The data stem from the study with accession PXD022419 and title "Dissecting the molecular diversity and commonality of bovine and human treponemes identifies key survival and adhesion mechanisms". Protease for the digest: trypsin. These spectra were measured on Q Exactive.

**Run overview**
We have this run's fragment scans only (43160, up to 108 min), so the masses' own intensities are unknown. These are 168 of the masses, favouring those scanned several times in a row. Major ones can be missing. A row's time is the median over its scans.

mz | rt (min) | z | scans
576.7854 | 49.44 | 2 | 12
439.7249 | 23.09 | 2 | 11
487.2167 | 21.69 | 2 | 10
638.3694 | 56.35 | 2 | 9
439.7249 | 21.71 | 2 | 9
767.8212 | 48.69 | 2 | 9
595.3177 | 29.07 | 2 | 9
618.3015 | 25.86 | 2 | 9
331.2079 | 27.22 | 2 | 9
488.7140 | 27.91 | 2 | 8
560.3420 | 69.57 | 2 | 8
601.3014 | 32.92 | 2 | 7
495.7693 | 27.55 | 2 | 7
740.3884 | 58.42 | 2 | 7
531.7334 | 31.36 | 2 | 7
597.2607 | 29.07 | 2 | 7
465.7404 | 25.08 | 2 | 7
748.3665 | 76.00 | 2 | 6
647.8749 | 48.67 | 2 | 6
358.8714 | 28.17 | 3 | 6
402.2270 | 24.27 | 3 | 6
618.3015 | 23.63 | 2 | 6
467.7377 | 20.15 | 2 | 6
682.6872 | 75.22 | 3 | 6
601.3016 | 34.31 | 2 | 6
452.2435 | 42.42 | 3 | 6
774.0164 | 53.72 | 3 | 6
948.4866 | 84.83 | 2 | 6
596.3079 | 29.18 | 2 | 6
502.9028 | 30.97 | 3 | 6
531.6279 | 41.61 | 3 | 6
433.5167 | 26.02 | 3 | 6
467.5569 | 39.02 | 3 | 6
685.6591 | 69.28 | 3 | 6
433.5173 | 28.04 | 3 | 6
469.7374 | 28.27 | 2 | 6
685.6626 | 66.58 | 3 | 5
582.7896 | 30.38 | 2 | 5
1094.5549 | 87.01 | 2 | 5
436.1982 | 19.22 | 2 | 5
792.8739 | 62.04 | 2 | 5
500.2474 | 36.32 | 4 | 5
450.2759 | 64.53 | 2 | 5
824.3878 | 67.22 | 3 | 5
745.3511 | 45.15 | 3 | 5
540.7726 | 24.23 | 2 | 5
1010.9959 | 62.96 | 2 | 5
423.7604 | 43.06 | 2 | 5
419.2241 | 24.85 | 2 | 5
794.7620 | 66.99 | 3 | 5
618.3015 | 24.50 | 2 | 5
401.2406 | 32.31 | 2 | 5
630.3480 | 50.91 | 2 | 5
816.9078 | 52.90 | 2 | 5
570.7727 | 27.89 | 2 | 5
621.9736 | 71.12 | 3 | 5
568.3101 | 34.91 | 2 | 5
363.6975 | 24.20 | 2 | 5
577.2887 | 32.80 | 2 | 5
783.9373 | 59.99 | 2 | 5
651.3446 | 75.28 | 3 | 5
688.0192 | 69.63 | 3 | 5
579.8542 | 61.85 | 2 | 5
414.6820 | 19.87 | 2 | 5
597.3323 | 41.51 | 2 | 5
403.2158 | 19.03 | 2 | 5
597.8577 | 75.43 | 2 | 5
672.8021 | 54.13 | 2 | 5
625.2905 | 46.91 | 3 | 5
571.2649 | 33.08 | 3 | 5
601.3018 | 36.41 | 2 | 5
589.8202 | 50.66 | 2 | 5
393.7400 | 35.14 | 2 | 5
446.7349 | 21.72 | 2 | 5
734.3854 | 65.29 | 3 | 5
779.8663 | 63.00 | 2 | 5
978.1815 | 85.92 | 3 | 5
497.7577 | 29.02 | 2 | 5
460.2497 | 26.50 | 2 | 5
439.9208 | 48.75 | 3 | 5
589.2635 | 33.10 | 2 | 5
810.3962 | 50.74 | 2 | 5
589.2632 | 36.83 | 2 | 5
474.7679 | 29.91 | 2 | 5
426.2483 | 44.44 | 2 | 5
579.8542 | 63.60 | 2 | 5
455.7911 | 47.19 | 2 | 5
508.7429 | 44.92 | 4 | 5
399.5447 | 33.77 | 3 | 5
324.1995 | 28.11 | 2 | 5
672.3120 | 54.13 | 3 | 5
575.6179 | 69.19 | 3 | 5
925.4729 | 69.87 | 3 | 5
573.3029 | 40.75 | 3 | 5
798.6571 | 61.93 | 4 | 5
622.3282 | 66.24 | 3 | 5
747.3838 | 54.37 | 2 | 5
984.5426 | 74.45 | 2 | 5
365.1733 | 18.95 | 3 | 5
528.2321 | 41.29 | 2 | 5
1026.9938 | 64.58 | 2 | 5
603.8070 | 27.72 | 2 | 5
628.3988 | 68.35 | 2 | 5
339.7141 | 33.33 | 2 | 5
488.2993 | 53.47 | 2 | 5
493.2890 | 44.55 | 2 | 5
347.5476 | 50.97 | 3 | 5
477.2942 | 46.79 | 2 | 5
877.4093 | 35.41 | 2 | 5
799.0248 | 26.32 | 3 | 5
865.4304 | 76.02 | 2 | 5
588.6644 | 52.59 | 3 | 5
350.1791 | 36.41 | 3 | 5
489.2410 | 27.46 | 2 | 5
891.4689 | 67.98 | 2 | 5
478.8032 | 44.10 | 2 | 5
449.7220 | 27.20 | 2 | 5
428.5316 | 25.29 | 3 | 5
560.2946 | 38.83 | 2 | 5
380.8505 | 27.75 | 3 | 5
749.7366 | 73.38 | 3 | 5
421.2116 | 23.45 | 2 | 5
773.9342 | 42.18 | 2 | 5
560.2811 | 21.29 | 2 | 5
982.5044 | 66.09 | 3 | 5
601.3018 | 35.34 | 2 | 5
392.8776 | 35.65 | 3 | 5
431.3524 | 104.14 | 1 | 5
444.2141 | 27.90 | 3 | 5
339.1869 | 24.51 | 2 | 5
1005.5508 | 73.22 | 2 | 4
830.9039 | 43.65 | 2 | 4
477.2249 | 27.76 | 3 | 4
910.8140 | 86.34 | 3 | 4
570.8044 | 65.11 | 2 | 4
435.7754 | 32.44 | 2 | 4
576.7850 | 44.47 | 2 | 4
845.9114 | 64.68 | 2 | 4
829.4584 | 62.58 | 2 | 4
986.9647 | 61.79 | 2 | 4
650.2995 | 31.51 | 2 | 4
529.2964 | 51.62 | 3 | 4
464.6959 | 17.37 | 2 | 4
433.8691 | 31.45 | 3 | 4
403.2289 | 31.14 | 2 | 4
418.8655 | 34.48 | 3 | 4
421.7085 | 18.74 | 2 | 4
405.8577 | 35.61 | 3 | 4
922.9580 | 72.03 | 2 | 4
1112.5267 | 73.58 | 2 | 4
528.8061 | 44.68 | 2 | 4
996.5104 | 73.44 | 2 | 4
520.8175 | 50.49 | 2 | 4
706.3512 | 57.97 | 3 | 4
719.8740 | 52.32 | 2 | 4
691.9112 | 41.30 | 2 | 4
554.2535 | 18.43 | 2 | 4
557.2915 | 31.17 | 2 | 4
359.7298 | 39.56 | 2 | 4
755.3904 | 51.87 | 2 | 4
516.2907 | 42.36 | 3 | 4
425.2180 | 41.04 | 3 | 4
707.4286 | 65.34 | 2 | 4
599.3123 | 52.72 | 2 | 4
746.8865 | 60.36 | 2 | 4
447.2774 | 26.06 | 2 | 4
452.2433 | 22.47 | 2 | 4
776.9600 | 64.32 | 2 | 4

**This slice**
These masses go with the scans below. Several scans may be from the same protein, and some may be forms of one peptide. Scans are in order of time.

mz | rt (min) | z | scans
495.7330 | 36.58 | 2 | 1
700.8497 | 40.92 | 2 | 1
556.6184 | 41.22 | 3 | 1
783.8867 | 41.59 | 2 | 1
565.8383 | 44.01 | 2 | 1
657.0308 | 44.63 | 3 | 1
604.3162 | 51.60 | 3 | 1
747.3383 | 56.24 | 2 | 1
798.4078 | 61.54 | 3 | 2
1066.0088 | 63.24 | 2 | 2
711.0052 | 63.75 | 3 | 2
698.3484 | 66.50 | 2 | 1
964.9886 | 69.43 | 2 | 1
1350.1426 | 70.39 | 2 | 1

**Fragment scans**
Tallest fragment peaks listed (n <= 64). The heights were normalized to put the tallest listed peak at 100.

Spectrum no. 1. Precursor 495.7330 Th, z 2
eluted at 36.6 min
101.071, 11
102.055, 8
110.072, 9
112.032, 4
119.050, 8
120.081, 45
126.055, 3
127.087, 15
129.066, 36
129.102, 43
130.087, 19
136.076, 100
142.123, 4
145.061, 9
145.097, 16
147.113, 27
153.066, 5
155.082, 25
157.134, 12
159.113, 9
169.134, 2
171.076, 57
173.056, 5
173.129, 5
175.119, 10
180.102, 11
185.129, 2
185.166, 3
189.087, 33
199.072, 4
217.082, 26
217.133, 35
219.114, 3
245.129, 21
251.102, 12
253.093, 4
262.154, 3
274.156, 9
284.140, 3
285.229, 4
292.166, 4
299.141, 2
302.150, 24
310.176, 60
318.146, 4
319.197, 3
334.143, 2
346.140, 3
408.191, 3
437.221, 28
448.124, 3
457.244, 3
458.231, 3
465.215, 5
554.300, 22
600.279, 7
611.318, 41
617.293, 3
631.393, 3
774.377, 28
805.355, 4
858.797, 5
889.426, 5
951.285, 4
Peaks accounted for: 147.113 [y1 +K], 310.176 [y2 +Y], 457.244 [y3 +F], 554.300 [y4 +P], 611.318 [y5 +G], 774.377 [y6 +Y], 217.082 [b2 +TD], 129.102 [y1-18], 130.087 [y1-17], 292.166 [y2-18], 199.072 [b2-18], 189.087 [a2], 127.087 [internal-GP-28], 155.082 [internal-GP], 217.133 [internal-PF-28], 245.129 [internal-PF], 302.150 [internal-GPF], 318.146 [internal-YGP], 408.191 [internal-PFY], 465.215 [internal-YGPF], 120.081 [immonium F], 136.076 [immonium Y]
Peptide: TDYGPFYK
Posterior probability: 0.99
Other possibilities: n/a

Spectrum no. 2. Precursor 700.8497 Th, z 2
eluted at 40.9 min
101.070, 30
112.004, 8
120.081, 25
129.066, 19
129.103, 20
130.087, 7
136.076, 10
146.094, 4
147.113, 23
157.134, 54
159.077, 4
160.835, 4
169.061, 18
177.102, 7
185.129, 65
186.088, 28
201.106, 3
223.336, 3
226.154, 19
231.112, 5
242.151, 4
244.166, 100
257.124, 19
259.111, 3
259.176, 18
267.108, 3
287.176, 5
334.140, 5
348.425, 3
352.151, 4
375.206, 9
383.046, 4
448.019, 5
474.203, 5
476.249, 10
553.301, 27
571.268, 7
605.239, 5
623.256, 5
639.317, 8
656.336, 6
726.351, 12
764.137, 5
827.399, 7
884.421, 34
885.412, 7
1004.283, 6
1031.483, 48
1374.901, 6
Peaks accounted for: 147.113 [y1 +K], 244.166 [y2 +P], 375.206 [y3 +M], 476.249 [y4 +T], 639.317 [y5 +Y], 726.351 [y6 +S], 827.399 [y7 +T], 884.421 [y8 +G], 1031.483 [y9 +F], 185.129 [b2 +LA], 242.151 [b3 +G], 129.103 [y1-18], 130.087 [y1-17], 226.154 [y2-18], 571.268 [y10-18(2+)], 157.134 [a2], 129.066 [internal-AG], 159.077 [internal-GT], 186.088 [internal-GQ], 257.124 [internal-AGQ], 334.140 [internal-TSY-18], 352.151 [internal-TSY], 101.070 [immonium Q], 120.081 [immonium F], 136.076 [immonium Y]
Peptide: LAGQFGTSYTMPK
Posterior probability: 0.99
Other possibilities: n/a

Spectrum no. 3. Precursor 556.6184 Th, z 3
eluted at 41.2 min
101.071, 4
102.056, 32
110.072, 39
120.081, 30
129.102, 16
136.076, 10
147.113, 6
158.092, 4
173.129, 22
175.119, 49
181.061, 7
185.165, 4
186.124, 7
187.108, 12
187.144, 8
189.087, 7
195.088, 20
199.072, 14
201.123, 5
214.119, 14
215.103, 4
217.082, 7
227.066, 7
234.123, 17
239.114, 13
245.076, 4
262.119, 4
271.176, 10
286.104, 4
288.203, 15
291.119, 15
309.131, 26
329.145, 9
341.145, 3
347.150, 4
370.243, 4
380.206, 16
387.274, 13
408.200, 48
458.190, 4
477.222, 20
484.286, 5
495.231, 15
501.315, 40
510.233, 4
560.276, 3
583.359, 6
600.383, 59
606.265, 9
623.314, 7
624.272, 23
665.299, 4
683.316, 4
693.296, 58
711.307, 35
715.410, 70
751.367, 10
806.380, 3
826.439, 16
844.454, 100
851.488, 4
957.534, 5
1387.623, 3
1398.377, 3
Peaks accounted for: 175.119 [y1 +R], 288.203 [y2 +L], 387.274 [y3 +V], 501.315 [y4 +N], 600.383 [y5 +V], 715.410 [y6 +D], 844.454 [y7 +E], 957.534 [y8 +I], 195.088 [b2 +HG], 309.131 [b3 +N], 408.200 [b4 +V], 495.231 [b5 +S], 624.272 [b6 +E], 711.307 [b7 +S], 477.222 [b9(2+) +IE], 158.092 [y1-17], 271.176 [y2-17], 370.243 [y3-17], 484.286 [y4-17], 583.359 [y5-17], 826.439 [y7-18], 291.119 [b3-18], 239.114 [b5-18(2+)], 606.265 [b6-18], 693.296 [b7-18], 347.150 [b7-18(2+)], 806.380 [b8-18], 380.206 [a4], 683.316 [a7], 173.129 [internal-SI-28], 186.124 [internal-NV-28], 187.108 [internal-VS], 189.087 [internal-SE-28], 199.072 [internal-SE-18], 201.123 [internal-SI], 214.119 [internal-NV], 215.103 [internal-DV], 217.082 [internal-SE], 227.066 [internal-ED-18], 245.076 [internal-ED], 329.145 [internal-DVN], 458.190 [internal-EDVN], 102.056 [immonium E], 110.072 [immonium H]
Peptide: HGNVSESIEDVNVLR
Posterior probability: 0.99
Other possibilities: n/a

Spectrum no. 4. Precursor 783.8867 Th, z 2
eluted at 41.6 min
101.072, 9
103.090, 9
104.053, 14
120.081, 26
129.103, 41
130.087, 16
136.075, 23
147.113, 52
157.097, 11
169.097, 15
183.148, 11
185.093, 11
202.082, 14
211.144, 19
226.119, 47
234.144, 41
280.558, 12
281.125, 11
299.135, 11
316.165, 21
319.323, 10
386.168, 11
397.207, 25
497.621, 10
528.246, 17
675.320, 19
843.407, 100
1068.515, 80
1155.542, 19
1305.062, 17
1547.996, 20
Peaks accounted for: 147.113 [y1 +K], 234.144 [y2 +S], 397.207 [y3 +Y], 528.246 [y4 +M], 675.320 [y5 +F], 843.407 [y7 +PA], 1068.515 [y9 +PQ], 1155.542 [y10 +S], 211.144 [b2 +LP], 129.103 [y1-18], 130.087 [y1-17], 183.148 [a2], 157.097 [internal-PS-28], 169.097 [internal-PA], 185.093 [internal-PS], 202.082 [internal-SN], 226.119 [internal-PQ], 281.125 [internal-PSN-18], 299.135 [internal-PSN], 316.165 [internal-PAF], 386.168 [internal-PSNS], 101.072 [immonium Q], 104.053 [immonium M], 120.081 [immonium F], 136.075 [immonium Y]
Peptide: LPSNSPQPAFMYSK
Posterior probability: 0.99
Other possibilities: n/a

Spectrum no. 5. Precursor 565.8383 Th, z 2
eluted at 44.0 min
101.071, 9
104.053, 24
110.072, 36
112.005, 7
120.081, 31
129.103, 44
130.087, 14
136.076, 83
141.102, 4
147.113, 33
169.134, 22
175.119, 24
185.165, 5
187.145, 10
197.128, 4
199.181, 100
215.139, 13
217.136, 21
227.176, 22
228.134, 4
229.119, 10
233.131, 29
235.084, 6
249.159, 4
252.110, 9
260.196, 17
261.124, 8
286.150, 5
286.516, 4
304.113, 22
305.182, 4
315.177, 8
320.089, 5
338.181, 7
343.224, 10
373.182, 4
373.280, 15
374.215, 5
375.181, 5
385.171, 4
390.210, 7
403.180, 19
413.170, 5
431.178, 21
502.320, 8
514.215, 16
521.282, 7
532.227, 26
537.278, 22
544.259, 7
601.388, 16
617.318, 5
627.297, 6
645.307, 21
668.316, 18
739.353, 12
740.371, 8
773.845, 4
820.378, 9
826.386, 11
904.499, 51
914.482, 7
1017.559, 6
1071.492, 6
Peaks accounted for: 147.113 [y1 +K], 260.196 [y2 +I], 373.280 [y3 +I], 502.320 [y4 +E], 601.388 [y5 +V], 904.499 [y8 +TSD], 227.176 [b2 +IL], 129.103 [y1-18], 130.087 [y1-17], 740.371 [b7-18], 199.181 [a2], 304.113 [internal-TSD], 403.180 [internal-TSDV], 431.178 [internal-SDVE]
Peptide: ILTSDVEIIK
Posterior probability: 0.99
Other possibilities: n/a
Further peaks fit a co-eluting peptide: M[+15.9949]IINHNMSAM[+15.9949]FAQR (3+), giving 175.119 [y1], 261.124 [b2], 374.215 [y3], 521.282 [y4], 668.316 [y5], 739.353 [b6], 826.386 [y7]

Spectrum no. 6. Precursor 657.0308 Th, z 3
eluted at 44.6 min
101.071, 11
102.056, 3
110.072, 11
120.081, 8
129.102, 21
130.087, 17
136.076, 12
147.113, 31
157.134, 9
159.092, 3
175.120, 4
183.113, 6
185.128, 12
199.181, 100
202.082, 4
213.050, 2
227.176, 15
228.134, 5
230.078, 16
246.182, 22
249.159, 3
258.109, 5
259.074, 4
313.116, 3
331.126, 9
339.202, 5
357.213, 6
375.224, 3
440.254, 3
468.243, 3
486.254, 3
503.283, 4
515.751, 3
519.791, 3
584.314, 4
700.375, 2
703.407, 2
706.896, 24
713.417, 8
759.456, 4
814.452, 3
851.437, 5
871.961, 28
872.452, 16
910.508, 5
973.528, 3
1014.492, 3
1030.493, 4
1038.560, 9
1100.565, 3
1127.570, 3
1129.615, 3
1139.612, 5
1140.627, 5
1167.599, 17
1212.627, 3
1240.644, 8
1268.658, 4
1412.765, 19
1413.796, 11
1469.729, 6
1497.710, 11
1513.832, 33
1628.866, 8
Peaks accounted for: 147.113 [y1 +K], 246.182 [y2 +V], 375.224 [y3 +E], 503.283 [y4 +Q], 713.417 [y6 +PL], 357.213 [y6(2+)], 973.528 [y8 +PY], 1129.615 [y9 +R], 1412.765 [y12 +PSV], 706.896 [y12(2+)], 1513.832 [y13 +T], 1628.866 [y14 +D], 871.961 [y15(2+) +N], 227.176 [b2 +LI], 129.102 [y1-18], 130.087 [y1-17], 486.254 [y4-17], 199.181 [a2], 202.082 [internal-ND-28], 228.134 [internal-IN], 230.078 [internal-ND], 258.109 [internal-QE], 313.116 [internal-NDT-18], 331.126 [internal-NDT], 339.202 [internal-PLQ], 468.243 [internal-PLQE], 700.375 [internal-PSVRPY], 101.071 [immonium Q], 102.056 [immonium E], 136.076 [immonium Y]
Peptide: LINDTPSVRPYPLQEVK
Posterior probability: 0.99
Other possibilities: n/a

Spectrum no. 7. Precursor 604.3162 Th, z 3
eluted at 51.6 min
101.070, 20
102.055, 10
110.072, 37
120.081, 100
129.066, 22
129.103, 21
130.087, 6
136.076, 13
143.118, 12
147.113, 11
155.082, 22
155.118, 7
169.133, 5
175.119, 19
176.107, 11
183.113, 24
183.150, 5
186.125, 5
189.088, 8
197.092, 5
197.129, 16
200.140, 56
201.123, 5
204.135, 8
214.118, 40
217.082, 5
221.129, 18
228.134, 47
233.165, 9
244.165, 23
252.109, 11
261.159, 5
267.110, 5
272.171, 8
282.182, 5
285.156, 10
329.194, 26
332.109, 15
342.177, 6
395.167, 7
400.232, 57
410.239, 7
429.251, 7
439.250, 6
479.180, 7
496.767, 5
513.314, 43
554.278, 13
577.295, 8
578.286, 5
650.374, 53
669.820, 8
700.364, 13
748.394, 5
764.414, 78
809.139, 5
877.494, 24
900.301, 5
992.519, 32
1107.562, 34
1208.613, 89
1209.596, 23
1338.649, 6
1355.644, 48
Peaks accounted for: nothing assigned
Peptide: none found
Some peaks fit a peptide that may have been co-isolated: GAVNLFTDDINHIAGPR (3+), giving 129.066 [b2], 175.119 [y1], 228.134 [b3], 272.171 [y2], 329.194 [y3], 342.177 [b4], 400.232 [y4], 513.314 [y5], 650.374 [y6], 764.414 [y7], 877.494 [y8]

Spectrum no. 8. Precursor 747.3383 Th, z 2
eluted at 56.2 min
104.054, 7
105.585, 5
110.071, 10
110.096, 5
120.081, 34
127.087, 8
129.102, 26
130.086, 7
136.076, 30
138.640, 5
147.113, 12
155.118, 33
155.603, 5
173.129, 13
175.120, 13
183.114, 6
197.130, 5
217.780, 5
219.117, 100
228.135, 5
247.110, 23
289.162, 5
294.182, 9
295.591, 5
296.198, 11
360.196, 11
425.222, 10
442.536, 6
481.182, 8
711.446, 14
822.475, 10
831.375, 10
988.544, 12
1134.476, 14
Peaks accounted for: 147.113 [y1 +K], 294.182 [y2 +F], 425.222 [y3 +M], 831.375 [y7], 1134.476 [y10 +DST], 247.110 [b2 +M[+15.9949]V], 360.196 [b3 +I], 129.102 [y1-18], 130.086 [y1-17], 183.114 [b2-64], 296.198 [b3-64], 219.117 [a2], 104.054 [immonium M], 120.081 [immonium F]
Peptide: M[+15.9949]VIDSTGFSDMFK
Posterior probability: 0.99
Other possibilities: n/a

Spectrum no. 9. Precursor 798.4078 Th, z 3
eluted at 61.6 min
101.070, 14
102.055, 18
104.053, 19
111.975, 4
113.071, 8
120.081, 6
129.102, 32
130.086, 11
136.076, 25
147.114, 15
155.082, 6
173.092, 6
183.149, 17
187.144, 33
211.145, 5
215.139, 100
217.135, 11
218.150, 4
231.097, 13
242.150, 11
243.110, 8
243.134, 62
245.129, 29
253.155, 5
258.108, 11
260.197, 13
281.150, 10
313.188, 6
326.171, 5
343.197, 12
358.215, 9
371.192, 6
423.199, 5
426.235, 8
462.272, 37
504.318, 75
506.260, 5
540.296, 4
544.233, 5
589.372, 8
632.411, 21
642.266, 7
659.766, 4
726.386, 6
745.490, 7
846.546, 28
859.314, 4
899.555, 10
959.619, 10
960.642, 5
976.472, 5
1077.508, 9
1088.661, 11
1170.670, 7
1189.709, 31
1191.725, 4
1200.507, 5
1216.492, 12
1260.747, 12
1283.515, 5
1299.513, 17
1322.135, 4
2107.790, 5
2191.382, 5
Peaks accounted for: 147.114 [y1 +K], 218.150 [y2 +A], 462.272 [y4 +PF], 726.386 [y6 +TY], 976.472 [y8 +SY], 215.139 [b2 +TI], 343.197 [b3 +Q], 506.260 [b4 +Y], 129.102 [y1-18], 130.086 [y1-17], 326.171 [b3-17], 187.144 [a2], 101.070 [immonium Q], 102.055 [immonium E], 120.081 [immonium F], 136.076 [immonium Y]
Peptide: TIQYVNQLNLETSYTYPFAK
Posterior probability: 0.90
Other possibilities: n/a
Further peaks fit a co-eluting peptide: LEAGM[+15.9949]PLYGHEMNEETLATELTLKPFIK (4+), giving 243.134 [b2], 260.197 [y2], 371.192 [b4], 504.318 [y4], 632.411 [y5], 846.546 [y7], 1260.747 [y11]

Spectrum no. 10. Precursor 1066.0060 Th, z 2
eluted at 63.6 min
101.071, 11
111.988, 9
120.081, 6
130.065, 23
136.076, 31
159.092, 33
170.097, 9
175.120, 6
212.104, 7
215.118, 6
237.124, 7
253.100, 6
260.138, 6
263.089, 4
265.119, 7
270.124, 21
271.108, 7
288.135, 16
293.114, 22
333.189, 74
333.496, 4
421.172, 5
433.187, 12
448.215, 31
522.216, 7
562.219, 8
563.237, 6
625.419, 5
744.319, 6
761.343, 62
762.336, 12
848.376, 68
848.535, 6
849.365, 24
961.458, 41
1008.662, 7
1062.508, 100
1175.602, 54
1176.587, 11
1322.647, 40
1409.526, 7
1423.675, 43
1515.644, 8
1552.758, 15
Peaks accounted for: 175.120 [y1 +R], 333.189 [y3 +TG], 448.215 [y4 +D], 563.237 [y5 +D], 761.343 [y7 +PT], 848.376 [y8 +S], 961.458 [y9 +L], 1062.508 [y10 +T], 1175.602 [y11 +L], 1322.647 [y12 +F], 288.135 [b2 +WT], 744.319 [y7-17], 270.124 [b2-18], 433.187 [b3-18], 260.138 [a2], 237.124 [internal-TY-28], 265.119 [internal-TY], 293.114 [internal-YE], 421.172 [internal-YEQ], 101.071 [immonium Q], 120.081 [immonium F], 136.076 [immonium Y], 159.092 [immonium W]
Peptide: WTYEQTFLTLSPTDDTGR
Posterior probability: 0.98
Other possibilities: n/a

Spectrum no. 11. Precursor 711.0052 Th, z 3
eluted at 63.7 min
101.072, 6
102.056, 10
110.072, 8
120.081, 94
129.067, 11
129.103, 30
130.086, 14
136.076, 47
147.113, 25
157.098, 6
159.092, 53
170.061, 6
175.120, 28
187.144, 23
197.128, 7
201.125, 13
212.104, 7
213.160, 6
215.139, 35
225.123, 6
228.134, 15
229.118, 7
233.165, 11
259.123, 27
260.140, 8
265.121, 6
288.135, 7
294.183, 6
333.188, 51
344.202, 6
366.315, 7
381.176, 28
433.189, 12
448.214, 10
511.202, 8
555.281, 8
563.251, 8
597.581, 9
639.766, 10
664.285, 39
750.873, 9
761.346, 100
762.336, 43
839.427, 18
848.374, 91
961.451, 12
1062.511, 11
The same neutral mass as scan 10, at another charge and at about the same time. Recurring here: that scan's y1, y3, y4, y5, y7, y8, y9 and y10.
Peaks accounted for: 175.120 [y1 +R], 333.188 [y3 +TG], 448.214 [y4 +D], 563.251 [y5 +D], 664.285 [y6 +T], 761.346 [y7 +P], 381.176 [y7(2+)], 848.374 [y8 +S], 961.451 [y9 +L], 1062.511 [y10 +T], 288.135 [b2 +WT], 433.189 [b3-18], 260.140 [a2], 187.144 [internal-LT-28], 197.128 [internal-LT-18], 201.125 [internal-LS], 215.139 [internal-LT], 265.121 [internal-TY], 101.072 [immonium Q], 102.056 [immonium E], 120.081 [immonium F], 136.076 [immonium Y], 159.092 [immonium W]
Peptide: WTYEQTFLTLSPTDDTGR
Posterior probability: 0.99
Other possibilities: n/a

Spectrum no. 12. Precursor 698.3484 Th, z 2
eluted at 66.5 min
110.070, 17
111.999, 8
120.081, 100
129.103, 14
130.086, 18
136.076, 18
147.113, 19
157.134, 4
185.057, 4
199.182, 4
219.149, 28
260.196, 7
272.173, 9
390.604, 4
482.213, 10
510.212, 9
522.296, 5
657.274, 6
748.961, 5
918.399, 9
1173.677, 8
Peaks accounted for: 147.113 [y1 +K], 260.196 [y2 +I], 510.212 [b4], 657.274 [b5 +F], 918.399 [b7 +FN], 129.103 [y1-18], 130.086 [y1-17], 482.213 [a4], 110.070 [immonium H], 120.081 [immonium F]
Peptide: [-17.0265]-QFNHFFNFAIK
Posterior probability: 0.90
Other possibilities: n/a

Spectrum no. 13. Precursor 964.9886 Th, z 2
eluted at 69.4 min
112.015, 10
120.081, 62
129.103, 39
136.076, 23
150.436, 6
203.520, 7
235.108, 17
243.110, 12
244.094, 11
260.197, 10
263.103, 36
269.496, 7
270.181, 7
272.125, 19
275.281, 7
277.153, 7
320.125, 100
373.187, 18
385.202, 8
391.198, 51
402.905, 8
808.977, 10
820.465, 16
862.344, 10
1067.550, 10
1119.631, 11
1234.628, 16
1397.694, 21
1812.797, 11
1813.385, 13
Peaks accounted for: 260.197 [y2 +IK], 820.465 [y7], 1234.628 [y11], 1397.694 [y12 +Y], 263.103 [b2 +FD], 320.125 [b3 +G], 129.103 [y1-18], 235.108 [a2], 244.094 [internal-NE], 270.181 [internal-GVL], 272.125 [internal-DGV], 277.153 [internal-LY], 120.081 [immonium F], 136.076 [immonium Y]
Peptide: FDGVLYADDIGFNEIIK
Posterior probability: 0.90
Other possibilities: n/a

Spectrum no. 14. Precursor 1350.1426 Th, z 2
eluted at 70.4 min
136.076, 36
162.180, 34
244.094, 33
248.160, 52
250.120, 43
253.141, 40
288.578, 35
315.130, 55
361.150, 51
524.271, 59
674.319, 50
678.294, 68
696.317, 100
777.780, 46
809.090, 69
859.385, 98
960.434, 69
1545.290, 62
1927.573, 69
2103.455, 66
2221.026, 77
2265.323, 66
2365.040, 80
Peaks accounted for: 248.160 [y2 +TK], 524.271 [y4 +FE], 696.317 [y6 +GD], 859.385 [y7 +Y], 960.434 [y8 +T], 315.130 [b3 +AEN], 674.319 [b6-18], 136.076 [immonium Y]
Peptide: AENYTLLAIDGTINSYTYGDFETK
Posterior probability: 0.90
Other possibilities: n/a

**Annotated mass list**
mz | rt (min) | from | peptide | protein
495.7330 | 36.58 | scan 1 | TDYGPFYK | Capsule assembly Wzi family protein (S5ZVR6)
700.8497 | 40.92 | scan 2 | LAGQFGTSYTMPK | Capsule assembly Wzi family protein (S5ZVR6)
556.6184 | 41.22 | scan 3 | HGNVSESIEDVNVLR | Capsule assembly Wzi family protein (S5ZVR6)
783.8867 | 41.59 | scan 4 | LPSNSPQPAFMYSK | Capsule assembly Wzi family protein (S5ZVR6)
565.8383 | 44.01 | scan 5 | ILTSDVEIIK | Capsule assembly Wzi family protein (S5ZVR6)
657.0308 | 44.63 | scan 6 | LINDTPSVRPYPLQEVK | Capsule assembly Wzi family protein (S5ZVR6)
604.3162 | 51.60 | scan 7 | no label | -
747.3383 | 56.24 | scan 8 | M[+15.9949]VIDSTGFSDMFK | Anti-sigma factor antagonist (S6A347)
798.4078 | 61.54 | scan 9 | TIQYVNQLNLETSYTYPFAK | Capsule assembly Wzi family protein (S5ZVR6)
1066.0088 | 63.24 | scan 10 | WTYEQTFLTLSPTDDTGR | Capsule assembly Wzi family protein (S5ZVR6)
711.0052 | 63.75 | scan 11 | WTYEQTFLTLSPTDDTGR | Capsule assembly Wzi family protein (S5ZVR6)
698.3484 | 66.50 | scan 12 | [-17.0265]-QFNHFFNFAIK | Capsule assembly Wzi family protein (S5ZVR6)
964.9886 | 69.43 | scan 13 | FDGVLYADDIGFNEIIK | Capsule assembly Wzi family protein (S5ZVR6)
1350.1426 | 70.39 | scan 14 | AENYTLLAIDGTINSYTYGDFETK | Anti-sigma factor antagonist (S6A347)

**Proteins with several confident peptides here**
- Scans 1, 2, 3, 4, 5, 6, 9, 10, 11, 12 and 13: 10 peptides of Capsule assembly Wzi family protein (TPE_1931, S5ZVR6, Treponema pedis). These scans cover residues 41-57, 136-149, 188-195, 219-236, 312-328, 337-349, 425-439, 477-496, 528-537 and 554-564 of its 567 residues.
- Scans 8 and 14: 2 peptides of Anti-sigma factor antagonist (TPE_0740, S6A347, Treponema pedis). These scans cover residues 13-36 and 89-101 of its 109 residues.